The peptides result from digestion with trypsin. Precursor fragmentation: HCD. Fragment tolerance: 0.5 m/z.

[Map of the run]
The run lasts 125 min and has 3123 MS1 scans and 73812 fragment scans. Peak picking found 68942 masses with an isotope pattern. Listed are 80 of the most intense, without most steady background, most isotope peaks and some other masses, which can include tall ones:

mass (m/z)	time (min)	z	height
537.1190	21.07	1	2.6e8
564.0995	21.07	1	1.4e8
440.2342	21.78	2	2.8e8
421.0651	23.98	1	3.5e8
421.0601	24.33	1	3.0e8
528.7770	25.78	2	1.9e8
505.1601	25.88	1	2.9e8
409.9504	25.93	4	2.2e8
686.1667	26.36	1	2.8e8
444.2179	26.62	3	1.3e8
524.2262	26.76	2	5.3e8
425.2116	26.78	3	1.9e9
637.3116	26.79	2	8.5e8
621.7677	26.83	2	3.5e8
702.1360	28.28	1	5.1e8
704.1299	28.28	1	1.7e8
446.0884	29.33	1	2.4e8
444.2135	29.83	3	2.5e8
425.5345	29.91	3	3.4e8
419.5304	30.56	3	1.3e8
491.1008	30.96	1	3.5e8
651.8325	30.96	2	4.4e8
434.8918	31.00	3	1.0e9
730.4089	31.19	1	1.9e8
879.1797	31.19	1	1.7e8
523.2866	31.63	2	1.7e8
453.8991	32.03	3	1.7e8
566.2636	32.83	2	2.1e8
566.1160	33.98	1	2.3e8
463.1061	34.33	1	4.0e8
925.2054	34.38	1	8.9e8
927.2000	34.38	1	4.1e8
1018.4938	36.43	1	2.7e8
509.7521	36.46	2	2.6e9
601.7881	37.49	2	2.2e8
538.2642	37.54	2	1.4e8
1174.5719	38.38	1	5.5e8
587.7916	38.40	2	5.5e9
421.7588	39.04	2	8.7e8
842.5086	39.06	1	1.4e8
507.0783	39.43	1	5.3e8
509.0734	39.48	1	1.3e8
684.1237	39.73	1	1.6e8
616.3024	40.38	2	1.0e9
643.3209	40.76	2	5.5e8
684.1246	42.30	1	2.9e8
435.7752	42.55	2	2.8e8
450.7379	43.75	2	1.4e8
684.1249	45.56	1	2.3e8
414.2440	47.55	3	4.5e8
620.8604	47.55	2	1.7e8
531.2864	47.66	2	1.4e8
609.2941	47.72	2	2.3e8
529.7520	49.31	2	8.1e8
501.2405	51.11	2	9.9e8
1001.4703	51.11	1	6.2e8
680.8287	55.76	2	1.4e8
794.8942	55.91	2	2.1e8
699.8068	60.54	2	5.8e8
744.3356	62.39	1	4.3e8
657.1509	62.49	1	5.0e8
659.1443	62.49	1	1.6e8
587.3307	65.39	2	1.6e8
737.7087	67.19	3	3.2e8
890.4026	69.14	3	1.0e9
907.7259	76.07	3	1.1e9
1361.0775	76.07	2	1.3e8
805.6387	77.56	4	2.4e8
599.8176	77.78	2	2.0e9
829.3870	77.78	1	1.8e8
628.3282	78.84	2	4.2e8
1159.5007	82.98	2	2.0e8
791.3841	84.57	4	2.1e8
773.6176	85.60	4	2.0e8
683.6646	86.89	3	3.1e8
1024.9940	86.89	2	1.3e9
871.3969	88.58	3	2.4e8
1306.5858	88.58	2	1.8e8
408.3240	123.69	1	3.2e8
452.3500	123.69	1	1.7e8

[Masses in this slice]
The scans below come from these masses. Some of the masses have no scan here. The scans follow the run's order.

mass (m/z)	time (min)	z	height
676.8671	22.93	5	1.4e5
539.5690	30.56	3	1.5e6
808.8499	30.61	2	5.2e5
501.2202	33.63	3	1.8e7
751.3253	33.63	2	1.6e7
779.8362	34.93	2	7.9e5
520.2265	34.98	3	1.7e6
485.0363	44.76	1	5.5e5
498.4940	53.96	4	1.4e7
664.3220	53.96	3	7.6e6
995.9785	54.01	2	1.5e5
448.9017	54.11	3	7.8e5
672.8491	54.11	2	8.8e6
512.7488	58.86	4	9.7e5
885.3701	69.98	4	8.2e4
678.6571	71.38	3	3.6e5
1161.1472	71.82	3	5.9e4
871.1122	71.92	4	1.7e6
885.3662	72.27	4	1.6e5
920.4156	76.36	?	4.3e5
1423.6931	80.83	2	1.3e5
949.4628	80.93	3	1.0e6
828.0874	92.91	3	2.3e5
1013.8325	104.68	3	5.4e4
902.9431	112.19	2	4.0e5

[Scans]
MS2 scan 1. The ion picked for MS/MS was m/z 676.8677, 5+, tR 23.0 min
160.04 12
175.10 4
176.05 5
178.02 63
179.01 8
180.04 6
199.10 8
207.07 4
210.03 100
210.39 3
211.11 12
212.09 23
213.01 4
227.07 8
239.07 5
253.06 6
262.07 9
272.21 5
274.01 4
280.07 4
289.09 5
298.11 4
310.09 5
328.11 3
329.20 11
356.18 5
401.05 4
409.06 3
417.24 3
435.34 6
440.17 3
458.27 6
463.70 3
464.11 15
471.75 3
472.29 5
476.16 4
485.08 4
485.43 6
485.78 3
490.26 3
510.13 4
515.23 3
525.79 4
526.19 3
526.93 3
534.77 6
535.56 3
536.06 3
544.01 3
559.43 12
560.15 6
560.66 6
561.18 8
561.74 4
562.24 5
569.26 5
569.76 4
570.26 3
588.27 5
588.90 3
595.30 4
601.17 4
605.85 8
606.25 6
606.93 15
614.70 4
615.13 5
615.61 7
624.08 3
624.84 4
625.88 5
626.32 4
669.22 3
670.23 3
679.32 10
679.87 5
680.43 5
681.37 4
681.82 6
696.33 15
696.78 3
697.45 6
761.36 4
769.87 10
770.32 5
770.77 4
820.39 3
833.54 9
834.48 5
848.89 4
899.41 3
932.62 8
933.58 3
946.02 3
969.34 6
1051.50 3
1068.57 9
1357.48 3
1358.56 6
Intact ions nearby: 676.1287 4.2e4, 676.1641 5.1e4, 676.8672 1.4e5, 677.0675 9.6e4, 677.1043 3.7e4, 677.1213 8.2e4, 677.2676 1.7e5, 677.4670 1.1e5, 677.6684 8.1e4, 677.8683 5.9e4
Putative IDs:
1. C[Carbamidomethyl]SC[Carbamidomethyl]HGHTEVC[Carbamidomethyl]EPETGTC[Carbamidomethyl]QEC[Carbamidomethyl]QHHTEGPR - near certain, 99%
Ion assignments: 696.33 is y(6), 559.43 is y(5), 329.20 is y(3), 769.87 is y(12)++, 679.32 is b(11)++ or y(6)-NH3, 833.54 is y(7), 1068.57 is b(9), 458.27 is y(4), 834.48 is y(7) iso1, 272.21 is y(2), 175.10 is y(1), 1357.48 is b(11)

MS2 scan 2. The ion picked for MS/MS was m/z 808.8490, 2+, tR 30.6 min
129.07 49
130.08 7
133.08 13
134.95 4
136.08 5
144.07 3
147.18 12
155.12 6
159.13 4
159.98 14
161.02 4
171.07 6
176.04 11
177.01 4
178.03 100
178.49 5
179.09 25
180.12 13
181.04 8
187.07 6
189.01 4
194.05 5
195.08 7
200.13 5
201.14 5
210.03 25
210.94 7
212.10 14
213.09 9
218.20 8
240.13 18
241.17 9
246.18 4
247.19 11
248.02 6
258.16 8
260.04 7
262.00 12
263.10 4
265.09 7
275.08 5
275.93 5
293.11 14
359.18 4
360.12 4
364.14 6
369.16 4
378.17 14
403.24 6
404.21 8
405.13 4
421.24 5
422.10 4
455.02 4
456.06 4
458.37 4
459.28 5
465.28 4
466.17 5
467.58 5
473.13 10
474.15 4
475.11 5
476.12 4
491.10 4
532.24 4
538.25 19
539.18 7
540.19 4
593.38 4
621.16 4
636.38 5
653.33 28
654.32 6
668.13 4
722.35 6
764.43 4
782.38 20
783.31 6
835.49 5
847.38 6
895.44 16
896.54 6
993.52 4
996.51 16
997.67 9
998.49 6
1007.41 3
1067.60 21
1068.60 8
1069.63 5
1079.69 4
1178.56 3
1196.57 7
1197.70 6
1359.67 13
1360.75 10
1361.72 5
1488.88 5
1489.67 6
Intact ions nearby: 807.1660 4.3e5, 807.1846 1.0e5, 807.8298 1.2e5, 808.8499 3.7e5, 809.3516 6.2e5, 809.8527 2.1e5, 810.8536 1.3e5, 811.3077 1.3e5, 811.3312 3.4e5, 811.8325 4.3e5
Putative IDs:
1. KEYEATLEDC[Carbamidomethyl]C[Carbamidomethyl]AK - near certain, 99%
Ion assignments: 129.07 is y(1)-H2O, 653.33 is y(5), 1067.60 is y(9), 782.38 is y(6), 538.25 is y(4), 240.13 is b(2)-H2O, 895.44 is y(7), 996.51 is y(8), 378.17 is y(3), 1359.67 is y(11), 147.18 is y(1), 1360.75 is y(11) iso1, 997.67 is y(8) iso1, 1068.60 is y(9) iso1, 258.16 is b(2), 404.21 is b(3)-NH3, 218.20 is y(2), 539.18 is y(4) iso1, 1196.57 is y(10), 654.32 is y(5) iso1, 896.54 is y(7) iso1, 783.31 is y(6) iso1, 1197.70 is y(10) iso1, 403.24 is b(3)-H2O, 722.35 is b(6), 201.14 is y(2)-NH3, 421.24 is b(3), 636.38 is y(5)-NH3, 835.49 is b(7), 200.13 is y(2)-H2O, 136.08 is immonium Y, 764.43 is y(6)-H2O, 593.38 is a(5), 1079.69 is b(9), 532.24 is b(4)-H2O, 1178.56 is y(10)-H2O

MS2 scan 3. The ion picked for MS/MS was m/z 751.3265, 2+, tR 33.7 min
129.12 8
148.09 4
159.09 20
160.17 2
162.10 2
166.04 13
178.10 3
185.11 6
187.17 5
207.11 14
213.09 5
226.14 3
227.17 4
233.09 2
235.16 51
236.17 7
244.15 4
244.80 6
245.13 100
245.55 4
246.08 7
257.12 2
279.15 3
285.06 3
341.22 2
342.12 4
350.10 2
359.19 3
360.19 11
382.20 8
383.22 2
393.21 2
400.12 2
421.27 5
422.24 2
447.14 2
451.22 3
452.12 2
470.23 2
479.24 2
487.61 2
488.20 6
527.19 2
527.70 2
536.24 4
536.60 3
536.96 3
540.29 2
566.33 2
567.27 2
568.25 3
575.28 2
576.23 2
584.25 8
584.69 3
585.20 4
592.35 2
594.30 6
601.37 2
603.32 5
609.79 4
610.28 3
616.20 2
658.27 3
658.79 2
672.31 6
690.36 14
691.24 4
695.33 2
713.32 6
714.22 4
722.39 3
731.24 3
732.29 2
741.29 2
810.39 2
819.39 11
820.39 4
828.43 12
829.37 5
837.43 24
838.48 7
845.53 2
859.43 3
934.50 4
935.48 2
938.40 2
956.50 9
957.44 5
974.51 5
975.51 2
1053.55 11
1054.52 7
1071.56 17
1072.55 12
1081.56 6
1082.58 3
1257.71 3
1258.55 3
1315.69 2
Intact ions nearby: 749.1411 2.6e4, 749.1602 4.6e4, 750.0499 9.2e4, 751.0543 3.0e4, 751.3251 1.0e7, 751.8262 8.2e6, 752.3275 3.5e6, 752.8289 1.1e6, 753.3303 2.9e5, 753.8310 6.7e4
Putative IDs:
1. SVPHFSDEDKDPE - near certain, 99%
Ion assignments: 245.13 is y(2), 159.09 is a(2), 360.19 is y(3), 488.20 is y(4), 1081.56 is y(9), 421.27 is b(4), 603.32 is y(5), 187.17 is b(2), 934.50 is y(8), 148.09 is y(1), 227.17 is y(2)-H2O, 342.12 is y(3)-H2O, 568.25 is b(5), 1082.58 is y(9) iso1, 1257.71 is b(11), 1258.55 is b(11) iso1, 935.48 is y(8) iso1, 470.23 is y(4)-H2O, 393.21 is a(4), 422.24 is b(4) iso1

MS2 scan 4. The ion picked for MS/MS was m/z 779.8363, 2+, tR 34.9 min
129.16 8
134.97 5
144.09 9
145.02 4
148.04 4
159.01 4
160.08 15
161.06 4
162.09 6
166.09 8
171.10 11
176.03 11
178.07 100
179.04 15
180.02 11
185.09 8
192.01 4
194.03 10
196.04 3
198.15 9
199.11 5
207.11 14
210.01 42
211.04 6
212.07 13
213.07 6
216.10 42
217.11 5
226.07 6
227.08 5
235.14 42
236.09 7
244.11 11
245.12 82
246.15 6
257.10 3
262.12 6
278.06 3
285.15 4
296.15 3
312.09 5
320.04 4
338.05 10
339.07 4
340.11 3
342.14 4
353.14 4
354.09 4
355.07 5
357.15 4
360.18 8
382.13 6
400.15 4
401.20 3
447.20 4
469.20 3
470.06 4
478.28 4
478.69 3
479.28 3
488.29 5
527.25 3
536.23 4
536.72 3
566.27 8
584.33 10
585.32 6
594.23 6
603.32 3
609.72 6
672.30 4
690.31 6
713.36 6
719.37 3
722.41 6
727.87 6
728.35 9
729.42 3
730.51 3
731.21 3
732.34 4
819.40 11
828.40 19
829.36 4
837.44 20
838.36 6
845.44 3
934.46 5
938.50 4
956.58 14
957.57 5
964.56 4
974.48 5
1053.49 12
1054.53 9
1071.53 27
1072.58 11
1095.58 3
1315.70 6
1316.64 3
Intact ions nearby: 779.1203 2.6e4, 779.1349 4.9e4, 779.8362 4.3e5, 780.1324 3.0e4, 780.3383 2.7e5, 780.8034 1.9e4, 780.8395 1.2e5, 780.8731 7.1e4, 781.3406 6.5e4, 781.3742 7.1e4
Compared with scan 3, this peptide measures about 57.02 Da heavier. Shared peaks include that scan's y(1), y(2), y(3), y(4), y(5) and y(8). Moved by the same mass: scan 3's b(2) to 244.11, b(4) to 478.28.
Putative IDs:
1. [Carbamidomethyl]-SVPHFSDEDKDPE - very likely, 85%
Ion assignments: 245.12 is y(2), 216.10 is a(2), 1071.53 is b(9), 956.58 is b(8), 1053.49 is b(9)-H2O, 244.11 is b(2), 1072.58 is b(9) iso1, 1054.53 is b(9)-H2O iso1, 360.18 is y(3), 226.07 is b(2)-H2O, 1315.70 is y(11), 957.57 is b(8) iso1, 934.46 is y(8), 488.29 is y(4), 342.14 is y(3)-H2O, 732.34 is y(6), 478.28 is b(4), 938.50 is b(8)-H2O, 148.04 is y(1), 1316.64 is y(11) iso1, 603.32 is y(5)

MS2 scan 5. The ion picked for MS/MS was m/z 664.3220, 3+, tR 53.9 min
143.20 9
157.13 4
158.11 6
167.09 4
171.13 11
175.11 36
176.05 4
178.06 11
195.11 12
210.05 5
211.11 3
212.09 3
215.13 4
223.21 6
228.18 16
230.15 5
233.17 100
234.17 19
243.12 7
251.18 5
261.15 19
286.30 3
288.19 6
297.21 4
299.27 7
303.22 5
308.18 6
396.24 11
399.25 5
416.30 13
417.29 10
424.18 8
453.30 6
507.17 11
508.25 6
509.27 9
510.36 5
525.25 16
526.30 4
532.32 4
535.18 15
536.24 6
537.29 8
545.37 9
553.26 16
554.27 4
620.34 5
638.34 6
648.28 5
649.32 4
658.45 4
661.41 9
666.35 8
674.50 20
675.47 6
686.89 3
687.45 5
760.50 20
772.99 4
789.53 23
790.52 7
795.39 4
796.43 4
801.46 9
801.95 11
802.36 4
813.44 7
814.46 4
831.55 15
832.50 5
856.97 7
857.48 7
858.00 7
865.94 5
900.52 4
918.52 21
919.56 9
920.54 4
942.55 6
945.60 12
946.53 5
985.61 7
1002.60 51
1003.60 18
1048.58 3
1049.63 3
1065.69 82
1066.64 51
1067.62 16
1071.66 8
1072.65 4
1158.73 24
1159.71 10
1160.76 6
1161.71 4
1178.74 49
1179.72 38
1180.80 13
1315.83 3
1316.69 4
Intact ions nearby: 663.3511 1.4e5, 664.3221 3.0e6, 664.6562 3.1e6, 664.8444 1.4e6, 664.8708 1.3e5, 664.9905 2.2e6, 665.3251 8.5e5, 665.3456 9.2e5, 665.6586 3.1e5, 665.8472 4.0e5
Putative IDs:
1. FIEGGDGHLFEDEEIKR - near certain, 99%
Ion assignments: 233.17 is a(2), 1065.69 is y(8), 1066.64 is y(8) iso1, 1178.74 is y(9), 1179.72 is y(9) iso1, 175.11 is y(1), 789.53 is y(6), 918.52 is y(7), 674.50 is y(5), 261.15 is b(2), 416.30 is y(3), 545.37 is y(4), 919.56 is y(7) iso1, 801.46 is y(14)++, 790.52 is y(6) iso1, 813.44 is b(8), 675.47 is y(5) iso1, 303.22 is y(2), 865.94 is y(15)++, 772.99 is y(13)++, 814.46 is b(8) iso1, 286.30 is y(2)-NH3, 686.89 is y(11)++, 1315.83 is y(10)

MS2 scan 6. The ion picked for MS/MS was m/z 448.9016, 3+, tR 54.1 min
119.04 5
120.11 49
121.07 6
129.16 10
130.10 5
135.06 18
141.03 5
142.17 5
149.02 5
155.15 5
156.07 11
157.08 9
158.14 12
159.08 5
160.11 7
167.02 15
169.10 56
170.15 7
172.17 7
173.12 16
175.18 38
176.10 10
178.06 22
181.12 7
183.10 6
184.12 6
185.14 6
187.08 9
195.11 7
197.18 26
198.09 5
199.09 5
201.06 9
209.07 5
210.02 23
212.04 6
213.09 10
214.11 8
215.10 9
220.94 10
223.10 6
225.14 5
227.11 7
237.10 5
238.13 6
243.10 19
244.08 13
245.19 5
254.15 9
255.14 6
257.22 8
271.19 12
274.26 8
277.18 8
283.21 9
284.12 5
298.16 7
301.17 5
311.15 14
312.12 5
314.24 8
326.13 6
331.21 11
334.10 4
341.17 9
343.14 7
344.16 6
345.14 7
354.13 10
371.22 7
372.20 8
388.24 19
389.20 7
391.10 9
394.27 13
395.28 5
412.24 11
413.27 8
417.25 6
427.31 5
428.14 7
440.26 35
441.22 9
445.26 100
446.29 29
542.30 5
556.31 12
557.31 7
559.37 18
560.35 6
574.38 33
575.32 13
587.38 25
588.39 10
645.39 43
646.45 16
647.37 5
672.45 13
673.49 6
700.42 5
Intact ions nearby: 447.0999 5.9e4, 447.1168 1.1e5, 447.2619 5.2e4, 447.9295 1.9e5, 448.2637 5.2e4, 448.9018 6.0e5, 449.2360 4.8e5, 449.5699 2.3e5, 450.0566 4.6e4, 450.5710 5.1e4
Putative IDs:
1. PVGGEFLAEGGGVR - near certain, 99%
Ion assignments: 445.26 is y(5), 169.10 is a(2), 120.11 is immonium F, 645.39 is y(7), 175.18 is y(1), 440.26 is b(5), 574.38 is y(6), 446.29 is y(5) iso1, 197.18 is b(2), 587.38 is b(6), 388.24 is y(4), 559.37 is a(6), 646.45 is y(7) iso1, 311.15 is b(4), 575.32 is y(6) iso1, 158.14 is y(1)-NH3, 556.31 is y(6)-H2O, 331.21 is y(3), 412.24 is a(5), 588.39 is b(6) iso1, 283.21 is a(4), 441.22 is b(5) iso1, 254.15 is b(3), 274.26 is y(2), 700.42 is b(7), 427.31 is y(5)-H2O

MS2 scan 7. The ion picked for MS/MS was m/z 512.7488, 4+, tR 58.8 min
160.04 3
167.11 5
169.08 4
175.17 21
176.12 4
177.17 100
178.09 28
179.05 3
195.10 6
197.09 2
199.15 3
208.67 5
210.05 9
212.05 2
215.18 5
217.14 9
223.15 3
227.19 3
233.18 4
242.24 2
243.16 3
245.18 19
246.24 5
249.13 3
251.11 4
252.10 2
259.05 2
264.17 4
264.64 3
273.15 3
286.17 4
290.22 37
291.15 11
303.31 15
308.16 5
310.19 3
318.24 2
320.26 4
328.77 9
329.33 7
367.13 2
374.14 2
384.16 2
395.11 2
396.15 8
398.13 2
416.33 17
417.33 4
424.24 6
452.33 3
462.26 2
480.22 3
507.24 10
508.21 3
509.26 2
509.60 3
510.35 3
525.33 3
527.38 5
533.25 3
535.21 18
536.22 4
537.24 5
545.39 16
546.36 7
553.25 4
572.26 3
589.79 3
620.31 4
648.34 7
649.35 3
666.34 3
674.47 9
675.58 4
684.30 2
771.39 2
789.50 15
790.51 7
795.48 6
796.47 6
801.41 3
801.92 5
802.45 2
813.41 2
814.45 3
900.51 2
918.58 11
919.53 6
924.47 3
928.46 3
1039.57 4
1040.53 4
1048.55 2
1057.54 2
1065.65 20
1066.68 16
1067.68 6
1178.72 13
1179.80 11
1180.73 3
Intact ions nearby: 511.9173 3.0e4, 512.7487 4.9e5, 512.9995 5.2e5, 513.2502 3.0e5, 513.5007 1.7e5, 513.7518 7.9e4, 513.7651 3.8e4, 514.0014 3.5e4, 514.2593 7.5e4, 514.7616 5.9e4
Relative to scan 5, the neutral mass is about 57.02 Da heavier. Shared peaks include scan 5's y(2), y(3), y(4), y(5), y(6), y(7), y(8) and y(9). Shifted by that mass: scan 5's b(2) to 318.24.
Putative IDs:
1. [Carbamidomethyl]-FIEGGDGHLFEDEEIKR - toss-up, 55%
2. FIEGGDGH[Carbamidomethyl]LFEDEEIKR - long shot, 10%
Ion assignments, assuming the first: 177.17 is a(1), 290.22 is a(2), 175.17 is y(1), 1065.65 is y(8), 416.33 is y(3), 545.39 is y(4), 1066.68 is y(8) iso1, 303.31 is y(2), 789.50 is y(6), 1178.72 is y(9), 918.58 is y(7), 1179.80 is y(9) iso1, 674.47 is y(5), 546.36 is y(4) iso1, 790.51 is y(6) iso1, 919.53 is y(7) iso1, 527.38 is y(4)-H2O, 417.33 is y(3) iso1, 675.58 is y(5) iso1, 318.24 is b(2), 900.51 is y(7)-H2O

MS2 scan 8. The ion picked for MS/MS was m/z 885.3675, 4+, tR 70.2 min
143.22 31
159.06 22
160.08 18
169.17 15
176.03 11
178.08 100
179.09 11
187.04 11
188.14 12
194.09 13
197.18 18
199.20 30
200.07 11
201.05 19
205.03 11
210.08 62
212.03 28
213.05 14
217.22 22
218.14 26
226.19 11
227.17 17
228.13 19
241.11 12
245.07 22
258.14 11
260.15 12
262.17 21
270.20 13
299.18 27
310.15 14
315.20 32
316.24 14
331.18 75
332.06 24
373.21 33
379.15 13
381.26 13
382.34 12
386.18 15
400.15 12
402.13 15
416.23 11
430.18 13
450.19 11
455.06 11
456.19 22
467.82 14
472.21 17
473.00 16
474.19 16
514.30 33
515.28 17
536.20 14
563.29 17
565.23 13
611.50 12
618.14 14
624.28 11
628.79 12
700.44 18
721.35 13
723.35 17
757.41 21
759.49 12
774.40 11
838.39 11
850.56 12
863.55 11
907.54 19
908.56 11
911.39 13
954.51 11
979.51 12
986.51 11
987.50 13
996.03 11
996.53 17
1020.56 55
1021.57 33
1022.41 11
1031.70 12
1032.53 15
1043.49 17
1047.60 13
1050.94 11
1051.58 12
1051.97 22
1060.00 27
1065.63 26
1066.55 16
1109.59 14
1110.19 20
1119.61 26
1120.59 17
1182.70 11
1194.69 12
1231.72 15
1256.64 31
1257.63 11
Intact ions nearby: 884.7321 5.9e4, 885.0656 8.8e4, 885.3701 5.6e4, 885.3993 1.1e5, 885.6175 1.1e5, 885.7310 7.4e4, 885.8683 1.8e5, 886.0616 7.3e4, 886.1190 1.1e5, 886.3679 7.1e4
Putative IDs:
1. [Carbamidomethyl]-LQSGAWGC[Carbamidomethyl]C[Carbamidomethyl]PFVQAVC[Carbamidomethyl]C[Carbamidomethyl]EDHVHC[Carbamidomethyl]C[Carbamidomethyl]PSGFR - likely, 75%
Ion assignments: 1020.56 is y(8), 514.30 is b(5), 1021.57 is y(8) iso1, 143.22 is a(1), 1256.64 is y(10), 299.18 is b(2), 1060.00 is y(17)++, 1119.61 is y(9), 159.06 is immonium W, 757.41 is b(7), 700.44 is b(6), 723.35 is y(6), 563.29 is y(5), 1120.59 is y(9) iso1, 1231.72 is y(20)++, 386.18 is b(3), 1109.59 is y(18)++, 996.03 is y(16)++, 1257.63 is y(10) iso1

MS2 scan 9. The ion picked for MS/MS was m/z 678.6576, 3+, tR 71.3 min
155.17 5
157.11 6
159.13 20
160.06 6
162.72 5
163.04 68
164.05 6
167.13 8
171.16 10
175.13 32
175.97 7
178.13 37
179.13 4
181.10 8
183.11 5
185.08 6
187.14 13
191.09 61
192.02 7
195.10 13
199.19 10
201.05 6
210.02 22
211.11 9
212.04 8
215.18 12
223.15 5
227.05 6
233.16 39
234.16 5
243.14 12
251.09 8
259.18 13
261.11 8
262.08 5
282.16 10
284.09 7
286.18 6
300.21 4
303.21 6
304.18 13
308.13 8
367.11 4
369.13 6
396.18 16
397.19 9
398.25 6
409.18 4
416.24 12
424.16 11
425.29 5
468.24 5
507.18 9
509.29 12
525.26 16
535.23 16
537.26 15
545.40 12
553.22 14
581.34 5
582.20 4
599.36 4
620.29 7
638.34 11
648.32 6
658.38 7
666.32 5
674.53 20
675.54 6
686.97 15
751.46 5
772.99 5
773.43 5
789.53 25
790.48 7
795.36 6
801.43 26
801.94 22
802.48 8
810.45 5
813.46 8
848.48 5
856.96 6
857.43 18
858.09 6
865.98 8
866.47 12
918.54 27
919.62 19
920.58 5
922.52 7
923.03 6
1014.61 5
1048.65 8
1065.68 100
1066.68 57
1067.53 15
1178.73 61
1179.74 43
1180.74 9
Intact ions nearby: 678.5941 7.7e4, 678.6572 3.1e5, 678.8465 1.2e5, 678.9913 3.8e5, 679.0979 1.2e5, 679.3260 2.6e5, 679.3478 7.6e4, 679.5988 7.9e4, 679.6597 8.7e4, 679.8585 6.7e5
Against scan 5, the neutral mass is about 43.01 Da heavier. Shared peaks include that scan's y(5), y(6), y(7), y(8), y(9), y(11)++, y(13)++ and y(15)++. Shifted by that mass: scan 5's b(2) to 304.18.
Putative IDs:
1. [Carbamyl]-FIEGGDGHLFEDEEIKR - very likely, 90%
Ion assignments: 1065.68 is y(8), 163.04 is a(1), 1178.73 is y(9), 191.09 is b(1), 1066.68 is y(8) iso1, 1179.74 is y(9) iso1, 175.13 is y(1), 918.54 is y(7), 789.53 is y(6), 674.53 is y(5), 919.62 is y(7) iso1, 686.97 is y(11)++, 304.18 is b(2), 545.40 is y(4), 865.98 is y(15)++, 922.52 is y(16)++, 790.48 is y(6) iso1, 658.38 is y(10)++, 675.54 is y(5) iso1, 772.99 is y(13)++

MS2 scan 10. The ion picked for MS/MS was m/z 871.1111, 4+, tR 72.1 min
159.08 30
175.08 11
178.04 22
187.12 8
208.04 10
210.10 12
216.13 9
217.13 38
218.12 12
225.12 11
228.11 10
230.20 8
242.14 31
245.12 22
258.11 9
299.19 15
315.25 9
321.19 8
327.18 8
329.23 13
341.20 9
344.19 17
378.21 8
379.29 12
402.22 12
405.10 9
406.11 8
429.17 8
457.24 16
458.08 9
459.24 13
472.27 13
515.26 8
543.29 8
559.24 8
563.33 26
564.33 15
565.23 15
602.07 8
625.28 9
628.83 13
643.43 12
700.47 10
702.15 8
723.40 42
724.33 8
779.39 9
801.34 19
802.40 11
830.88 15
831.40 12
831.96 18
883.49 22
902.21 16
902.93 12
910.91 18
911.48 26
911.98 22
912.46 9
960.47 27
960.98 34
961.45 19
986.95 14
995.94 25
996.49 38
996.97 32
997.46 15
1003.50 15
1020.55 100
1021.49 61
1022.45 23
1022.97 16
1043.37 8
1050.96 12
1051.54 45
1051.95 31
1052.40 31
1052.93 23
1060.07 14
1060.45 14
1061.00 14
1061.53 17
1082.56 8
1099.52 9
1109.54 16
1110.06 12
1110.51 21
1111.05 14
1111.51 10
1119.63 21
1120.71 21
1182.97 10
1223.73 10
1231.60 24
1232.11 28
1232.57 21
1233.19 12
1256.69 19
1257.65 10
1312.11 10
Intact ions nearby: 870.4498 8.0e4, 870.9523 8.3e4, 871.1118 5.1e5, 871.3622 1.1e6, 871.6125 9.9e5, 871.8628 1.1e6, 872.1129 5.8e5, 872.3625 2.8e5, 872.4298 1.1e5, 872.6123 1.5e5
Putative IDs:
1. LQSGAWGC[Carbamidomethyl]C[Carbamidomethyl]PFVQAVC[Carbamidomethyl]C[Carbamidomethyl]EDHVHC[Carbamidomethyl]C[Carbamidomethyl]PSGFR - near certain, 99%
Ion assignments: 1020.55 is y(8) or b(9), 723.40 is y(6), 1051.95 is y(26)+++, 242.14 is b(2), 159.08 is immonium W, 960.47 is y(15)++, 563.33 is y(5), 995.94 is y(16)++, 1231.60 is y(20)++ or b(21)++, 883.49 is y(7), 1119.63 is y(9), 1256.69 is y(10), 910.91 is y(14)++, 1109.54 is y(18)++, 1003.50 is b(9)-NH3 or y(8)-NH3, 1060.07 is y(17)++, 329.23 is b(3), 643.43 is b(6), 379.29 is y(3), 1257.65 is y(10) iso1, 700.47 is b(7), 1099.52 is b(10)-H2O, 724.33 is y(6) iso1

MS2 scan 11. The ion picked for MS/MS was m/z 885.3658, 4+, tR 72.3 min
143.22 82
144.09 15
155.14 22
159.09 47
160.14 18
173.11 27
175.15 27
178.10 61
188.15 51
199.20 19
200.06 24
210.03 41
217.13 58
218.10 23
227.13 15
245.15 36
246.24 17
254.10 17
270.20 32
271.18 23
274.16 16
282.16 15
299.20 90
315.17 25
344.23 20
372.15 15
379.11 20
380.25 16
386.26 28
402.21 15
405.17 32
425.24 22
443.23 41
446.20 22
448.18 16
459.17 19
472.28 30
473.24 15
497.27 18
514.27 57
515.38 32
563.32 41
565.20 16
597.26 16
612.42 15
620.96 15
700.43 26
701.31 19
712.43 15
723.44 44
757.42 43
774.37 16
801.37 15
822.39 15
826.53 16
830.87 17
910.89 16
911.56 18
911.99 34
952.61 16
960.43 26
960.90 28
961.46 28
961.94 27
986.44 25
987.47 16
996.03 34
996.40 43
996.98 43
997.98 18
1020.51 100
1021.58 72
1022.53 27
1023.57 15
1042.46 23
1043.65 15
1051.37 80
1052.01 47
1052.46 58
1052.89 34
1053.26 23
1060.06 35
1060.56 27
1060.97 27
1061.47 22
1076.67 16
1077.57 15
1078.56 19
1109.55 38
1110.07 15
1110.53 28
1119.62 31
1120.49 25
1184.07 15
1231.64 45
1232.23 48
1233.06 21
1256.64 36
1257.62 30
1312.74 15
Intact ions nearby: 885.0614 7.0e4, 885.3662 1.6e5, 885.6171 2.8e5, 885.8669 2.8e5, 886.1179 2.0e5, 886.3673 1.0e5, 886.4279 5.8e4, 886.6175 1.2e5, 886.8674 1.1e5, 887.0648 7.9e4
Against scan 10, this peptide measures about 57.02 Da heavier. Shared peaks include that scan's y(9), y(10), y(14)++, y(15)++, y(16)++, y(17)++, y(18)++ and y(26)+++. Shifted by that mass: scan 10's b(2) to 299.20, b(3) to 386.26, b(6) to 700.43, b(7) to 757.42.
Putative IDs:
1. [Carbamidomethyl]-LQSGAWGC[Carbamidomethyl]C[Carbamidomethyl]PFVQAVC[Carbamidomethyl]C[Carbamidomethyl]EDHVHC[Carbamidomethyl]C[Carbamidomethyl]PSGFR - likely, 75%
Ion assignments: 1020.51 is y(8), 299.20 is b(2), 143.22 is a(1), 1021.58 is y(8) iso1, 514.27 is b(5), 1052.01 is y(26)+++, 159.09 is immonium W, 1231.64 is y(20)++, 723.44 is y(6), 757.42 is b(7), 563.32 is y(5), 443.23 is b(4), 1109.55 is y(18)++, 1256.64 is y(10), 1060.06 is y(17)++, 996.03 is y(16)++, 1119.62 is y(9), 1257.62 is y(10) iso1, 386.26 is b(3), 175.15 is y(1), 700.43 is b(6), 960.43 is y(15)++, 1120.49 is y(9) iso1, 425.24 is b(4)-H2O, 497.27 is b(5)-NH3, 830.87 is y(13)++, 910.89 is y(14)++, 801.37 is b(14)-H2O++, 282.16 is b(2)-NH3 or y(5)++

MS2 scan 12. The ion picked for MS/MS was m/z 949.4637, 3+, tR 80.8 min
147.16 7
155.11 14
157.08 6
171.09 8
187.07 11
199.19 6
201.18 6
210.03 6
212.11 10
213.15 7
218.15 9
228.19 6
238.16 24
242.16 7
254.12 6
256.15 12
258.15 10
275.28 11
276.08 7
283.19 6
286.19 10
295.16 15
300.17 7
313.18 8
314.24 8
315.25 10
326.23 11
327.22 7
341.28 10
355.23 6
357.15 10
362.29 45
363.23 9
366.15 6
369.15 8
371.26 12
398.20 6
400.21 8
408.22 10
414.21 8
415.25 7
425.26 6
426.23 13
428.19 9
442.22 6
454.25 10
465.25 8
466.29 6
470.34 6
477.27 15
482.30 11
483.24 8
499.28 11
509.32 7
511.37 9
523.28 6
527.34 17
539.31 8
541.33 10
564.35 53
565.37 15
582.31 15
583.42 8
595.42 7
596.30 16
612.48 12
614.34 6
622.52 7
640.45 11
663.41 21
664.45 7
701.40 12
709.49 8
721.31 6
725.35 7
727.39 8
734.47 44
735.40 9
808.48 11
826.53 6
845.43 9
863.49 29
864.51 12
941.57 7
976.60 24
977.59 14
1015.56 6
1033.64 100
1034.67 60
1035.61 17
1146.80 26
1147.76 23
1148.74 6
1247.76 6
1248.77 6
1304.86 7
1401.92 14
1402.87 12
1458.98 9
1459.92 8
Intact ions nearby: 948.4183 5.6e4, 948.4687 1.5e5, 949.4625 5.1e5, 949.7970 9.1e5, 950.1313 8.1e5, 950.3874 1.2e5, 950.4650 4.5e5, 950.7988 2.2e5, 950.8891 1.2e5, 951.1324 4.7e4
Putative IDs:
1. VGEAGLLSVDC[Carbamidomethyl]SEAGPGTLGLEAVSDSGAK - near certain, 99%
Ion assignments: 1033.64 is y(11), 1034.67 is y(11) iso1, 564.35 is y(6), 362.29 is y(4), 734.47 is y(8), 863.49 is y(9), 1146.80 is y(12), 976.60 is y(10), 1147.76 is y(12) iso1, 663.41 is y(7), 527.34 is b(6), 477.27 is y(5), 565.37 is y(6) iso1, 1401.92 is y(15), 977.59 is y(10) iso1, 864.51 is y(9) iso1, 1402.87 is y(15) iso1, 701.40 is y(15)++, 612.48 is a(7), 640.45 is b(7), 275.28 is y(3), 808.48 is b(9)-H2O, 286.19 is b(3), 357.15 is b(4), 258.15 is a(3) or y(3)-NH3, 735.40 is y(8) iso1, 363.23 is y(4) iso1, 218.15 is y(2), 845.43 is y(9)-H2O, 709.49 is b(8)-H2O, 414.21 is b(5), 727.39 is b(8), 664.45 is y(7) iso1, 1304.86 is y(14), 147.16 is y(1), 622.52 is b(7)-H2O, 941.57 is b(10), 509.32 is b(6)-H2O, 826.53 is b(9), 1015.56 is y(11)-H2O, 1247.76 is y(13), 201.18 is y(2)-NH3, 1248.77 is y(13) iso1, 157.08 is b(2)

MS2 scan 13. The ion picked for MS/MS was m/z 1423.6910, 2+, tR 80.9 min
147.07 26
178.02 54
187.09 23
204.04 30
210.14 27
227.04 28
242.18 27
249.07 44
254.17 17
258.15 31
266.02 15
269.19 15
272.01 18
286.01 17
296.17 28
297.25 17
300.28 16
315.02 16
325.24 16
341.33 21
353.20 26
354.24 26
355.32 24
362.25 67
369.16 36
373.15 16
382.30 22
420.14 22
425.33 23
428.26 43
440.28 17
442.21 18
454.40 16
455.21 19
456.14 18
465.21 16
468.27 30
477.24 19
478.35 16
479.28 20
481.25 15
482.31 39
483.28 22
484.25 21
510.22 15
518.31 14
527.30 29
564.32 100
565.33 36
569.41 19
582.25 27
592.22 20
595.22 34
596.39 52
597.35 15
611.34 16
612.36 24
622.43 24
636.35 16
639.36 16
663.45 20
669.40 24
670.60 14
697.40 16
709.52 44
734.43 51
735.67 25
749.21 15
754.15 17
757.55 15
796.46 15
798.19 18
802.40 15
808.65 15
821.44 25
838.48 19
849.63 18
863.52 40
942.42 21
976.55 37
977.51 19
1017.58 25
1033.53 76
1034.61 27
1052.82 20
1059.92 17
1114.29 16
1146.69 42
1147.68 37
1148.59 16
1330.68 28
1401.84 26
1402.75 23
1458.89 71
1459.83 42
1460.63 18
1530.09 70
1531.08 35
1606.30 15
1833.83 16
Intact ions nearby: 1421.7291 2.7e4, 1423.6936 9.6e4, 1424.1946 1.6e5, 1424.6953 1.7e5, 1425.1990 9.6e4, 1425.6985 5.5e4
The same neutral mass as scan 12, in a different charge state and at about the same time. Shared peaks include scan 12's y(6), y(7), y(8), y(9), y(10), y(11), y(12) and y(15).
Putative IDs:
1. VGEAGLLSVDC[Carbamidomethyl]SEAGPGTLGLEAVSDSGAK - near certain, 99%
Ion assignments: 564.32 is y(6), 1033.53 is y(11), 1458.89 is y(16), 362.25 is y(4), 734.43 is y(8), 709.52 is b(8)-H2O, 1146.69 is y(12), 1459.83 is y(16) iso1, 863.52 is y(9), 1147.68 is y(12) iso1, 976.55 is y(10), 565.33 is y(6) iso1, 258.15 is a(3), 527.30 is b(6), 1034.61 is y(11) iso1, 147.07 is y(1), 1401.84 is y(15), 612.36 is a(7), 622.43 is b(7)-H2O, 1402.75 is y(15) iso1, 663.45 is y(7), 977.51 is y(10) iso1, 477.24 is y(5)

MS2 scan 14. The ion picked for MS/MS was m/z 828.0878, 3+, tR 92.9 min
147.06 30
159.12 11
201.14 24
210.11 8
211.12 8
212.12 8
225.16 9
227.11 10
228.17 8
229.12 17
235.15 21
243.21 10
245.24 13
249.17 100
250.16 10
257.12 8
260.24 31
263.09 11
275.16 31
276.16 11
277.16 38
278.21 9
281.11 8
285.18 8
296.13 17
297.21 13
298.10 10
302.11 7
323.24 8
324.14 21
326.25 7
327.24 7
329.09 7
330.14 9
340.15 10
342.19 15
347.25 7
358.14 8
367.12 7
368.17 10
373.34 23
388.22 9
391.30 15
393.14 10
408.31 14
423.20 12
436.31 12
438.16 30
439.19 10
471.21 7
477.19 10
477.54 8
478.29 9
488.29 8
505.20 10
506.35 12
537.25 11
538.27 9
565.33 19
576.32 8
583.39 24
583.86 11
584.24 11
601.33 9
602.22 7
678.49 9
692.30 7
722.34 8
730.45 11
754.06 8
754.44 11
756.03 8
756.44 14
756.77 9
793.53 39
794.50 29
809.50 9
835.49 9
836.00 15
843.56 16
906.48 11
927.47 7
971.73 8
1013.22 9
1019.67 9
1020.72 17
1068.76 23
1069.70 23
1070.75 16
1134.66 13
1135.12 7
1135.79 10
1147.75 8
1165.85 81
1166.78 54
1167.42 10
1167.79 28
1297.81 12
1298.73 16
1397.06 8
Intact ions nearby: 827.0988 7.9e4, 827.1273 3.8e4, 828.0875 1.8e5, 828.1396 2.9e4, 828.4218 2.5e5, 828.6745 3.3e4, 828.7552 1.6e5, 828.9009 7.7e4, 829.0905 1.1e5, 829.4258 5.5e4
Putative IDs:
1. YLNC[Carbamidomethyl]YVYGFHPPQIEIDLLK - near certain, 99%
Ion assignments: 249.17 is a(2), 1165.85 is y(10), 1166.78 is y(10) iso1, 277.16 is b(2), 260.24 is y(2), 147.06 is y(1), 583.39 is y(10)++ or y(5)-H2O, 373.34 is y(3), 1068.76 is y(9), 843.56 is y(7), 391.30 is b(3), 756.44 is b(12)++, 730.45 is y(6), 243.21 is y(2)-NH3, 601.33 is y(5), 835.49 is y(14)++, 971.73 is y(8), 488.29 is y(4), 1147.75 is y(10)-H2O, 754.06 is y(13)++

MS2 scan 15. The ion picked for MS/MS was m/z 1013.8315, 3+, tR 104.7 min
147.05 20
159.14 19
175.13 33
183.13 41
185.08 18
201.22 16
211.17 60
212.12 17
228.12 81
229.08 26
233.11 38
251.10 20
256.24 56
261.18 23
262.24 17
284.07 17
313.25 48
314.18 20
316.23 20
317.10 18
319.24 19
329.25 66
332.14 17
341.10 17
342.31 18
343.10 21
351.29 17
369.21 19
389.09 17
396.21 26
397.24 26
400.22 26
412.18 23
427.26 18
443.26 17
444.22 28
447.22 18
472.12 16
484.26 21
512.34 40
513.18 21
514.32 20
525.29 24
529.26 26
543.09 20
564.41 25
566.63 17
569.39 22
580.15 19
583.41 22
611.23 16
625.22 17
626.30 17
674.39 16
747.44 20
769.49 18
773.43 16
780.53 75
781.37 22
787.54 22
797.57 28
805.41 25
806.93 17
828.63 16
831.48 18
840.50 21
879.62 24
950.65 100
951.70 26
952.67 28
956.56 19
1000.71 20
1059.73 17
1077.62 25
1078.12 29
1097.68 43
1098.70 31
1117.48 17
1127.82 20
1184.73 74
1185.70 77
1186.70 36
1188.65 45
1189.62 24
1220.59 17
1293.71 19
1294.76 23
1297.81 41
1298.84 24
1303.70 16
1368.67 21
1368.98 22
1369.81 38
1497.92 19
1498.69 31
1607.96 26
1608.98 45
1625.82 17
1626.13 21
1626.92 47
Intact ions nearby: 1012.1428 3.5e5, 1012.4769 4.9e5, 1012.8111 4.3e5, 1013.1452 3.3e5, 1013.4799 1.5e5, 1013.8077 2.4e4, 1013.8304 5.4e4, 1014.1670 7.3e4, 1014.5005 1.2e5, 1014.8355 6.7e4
Putative IDs:
1. LGGLMEADVNEEGVQEALSFAVSEFNKR - near certain, 99%
Ion assignments: 950.65 is y(8), 228.12 is b(3), 780.53 is y(6), 1184.73 is y(10), 1097.68 is y(9), 1297.81 is y(11), 175.13 is y(1), 1098.70 is y(9) iso1, 951.70 is y(8) iso1, 1607.96 is y(14)-H2O, 1077.62 is y(19)++, 564.41 is y(4), 1298.84 is y(11) iso1, 879.62 is y(7), 787.54 is b(8), 781.37 is y(6) iso1, 583.41 is b(6)-H2O, 1000.71 is b(10), 1497.92 is y(13), 769.49 is b(8)-H2O, 1625.82 is y(14)

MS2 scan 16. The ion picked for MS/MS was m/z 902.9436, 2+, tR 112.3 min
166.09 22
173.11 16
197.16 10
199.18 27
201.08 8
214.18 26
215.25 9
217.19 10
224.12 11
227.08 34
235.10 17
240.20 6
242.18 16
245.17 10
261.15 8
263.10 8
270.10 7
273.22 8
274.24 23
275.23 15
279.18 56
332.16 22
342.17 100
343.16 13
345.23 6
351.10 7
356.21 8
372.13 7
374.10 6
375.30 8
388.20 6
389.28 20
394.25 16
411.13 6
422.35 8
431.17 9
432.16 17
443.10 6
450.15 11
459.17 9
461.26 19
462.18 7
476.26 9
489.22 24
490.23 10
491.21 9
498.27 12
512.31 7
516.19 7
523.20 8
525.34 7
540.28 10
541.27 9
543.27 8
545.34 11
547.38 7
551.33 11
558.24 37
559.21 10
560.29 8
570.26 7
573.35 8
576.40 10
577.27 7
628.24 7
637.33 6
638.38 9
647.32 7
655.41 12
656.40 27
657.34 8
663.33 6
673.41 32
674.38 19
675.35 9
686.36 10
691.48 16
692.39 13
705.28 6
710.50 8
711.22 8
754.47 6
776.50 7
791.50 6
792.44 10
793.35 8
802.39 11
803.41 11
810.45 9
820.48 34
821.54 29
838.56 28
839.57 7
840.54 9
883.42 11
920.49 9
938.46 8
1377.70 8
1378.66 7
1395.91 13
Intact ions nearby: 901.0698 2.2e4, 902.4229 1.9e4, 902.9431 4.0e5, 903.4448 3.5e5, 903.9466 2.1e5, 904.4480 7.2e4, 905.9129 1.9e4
Putative IDs:
1. QLFSGGTFPEDFSILF - very likely, 90%
Ion assignments: 279.18 is y(2), 820.48 is b(8)-H2O, 673.41 is b(7)-H2O, 838.56 is b(8), 214.18 is a(2), 166.09 is y(1), 389.28 is b(3), 461.26 is y(4)-H2O, 242.18 is b(2), 691.48 is b(7), 224.12 is b(2)-H2O, 810.45 is a(8), 476.26 is b(4), 459.17 is b(4)-NH3, 573.35 is b(6)-NH3, 261.15 is y(2)-H2O, 372.13 is b(3)-NH3, 462.18 is y(4)-H2O iso1, 516.19 is b(5)-NH3, 839.57 is b(8) iso1, 663.33 is a(7)

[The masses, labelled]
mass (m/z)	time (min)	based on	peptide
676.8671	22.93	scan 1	C[Carbamidomethyl]SC[Carbamidomethyl]HGHTEVC[Carbamidomethyl]EPETGTC[Carbamidomethyl]QEC[Carbamidomethyl]QHHTEGPR
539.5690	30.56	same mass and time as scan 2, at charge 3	KEYEATLEDC[Carbamidomethyl]C[Carbamidomethyl]AK
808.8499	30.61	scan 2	KEYEATLEDC[Carbamidomethyl]C[Carbamidomethyl]AK
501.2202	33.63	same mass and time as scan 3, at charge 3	SVPHFSDEDKDPE
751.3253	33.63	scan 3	SVPHFSDEDKDPE
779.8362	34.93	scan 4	[Carbamidomethyl]-SVPHFSDEDKDPE
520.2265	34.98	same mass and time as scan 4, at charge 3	[Carbamidomethyl]-SVPHFSDEDKDPE
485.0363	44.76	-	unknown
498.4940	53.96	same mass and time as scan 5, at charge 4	FIEGGDGHLFEDEEIKR
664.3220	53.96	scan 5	FIEGGDGHLFEDEEIKR
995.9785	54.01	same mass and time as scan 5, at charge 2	FIEGGDGHLFEDEEIKR
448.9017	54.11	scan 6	PVGGEFLAEGGGVR
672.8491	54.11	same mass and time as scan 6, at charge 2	PVGGEFLAEGGGVR
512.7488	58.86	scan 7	[Carbamidomethyl]-FIEGGDGHLFEDEEIKR (uncertain)
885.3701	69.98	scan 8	[Carbamidomethyl]-LQSGAWGC[Carbamidomethyl]C[Carbamidomethyl]PFVQAVC[Carbamidomethyl]C[Carbamidomethyl]EDHVHC[Carbamidomethyl]C[Carbamidomethyl]PSGFR (uncertain)
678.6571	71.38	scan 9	[Carbamyl]-FIEGGDGHLFEDEEIKR
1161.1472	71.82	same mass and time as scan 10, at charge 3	LQSGAWGC[Carbamidomethyl]C[Carbamidomethyl]PFVQAVC[Carbamidomethyl]C[Carbamidomethyl]EDHVHC[Carbamidomethyl]C[Carbamidomethyl]PSGFR
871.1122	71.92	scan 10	LQSGAWGC[Carbamidomethyl]C[Carbamidomethyl]PFVQAVC[Carbamidomethyl]C[Carbamidomethyl]EDHVHC[Carbamidomethyl]C[Carbamidomethyl]PSGFR
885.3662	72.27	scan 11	[Carbamidomethyl]-LQSGAWGC[Carbamidomethyl]C[Carbamidomethyl]PFVQAVC[Carbamidomethyl]C[Carbamidomethyl]EDHVHC[Carbamidomethyl]C[Carbamidomethyl]PSGFR (uncertain)
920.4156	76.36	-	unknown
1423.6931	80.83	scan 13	VGEAGLLSVDC[Carbamidomethyl]SEAGPGTLGLEAVSDSGAK
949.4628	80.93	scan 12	VGEAGLLSVDC[Carbamidomethyl]SEAGPGTLGLEAVSDSGAK
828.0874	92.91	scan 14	YLNC[Carbamidomethyl]YVYGFHPPQIEIDLLK
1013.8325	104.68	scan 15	LGGLMEADVNEEGVQEALSFAVSEFNKR
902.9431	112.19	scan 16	QLFSGGTFPEDFSILF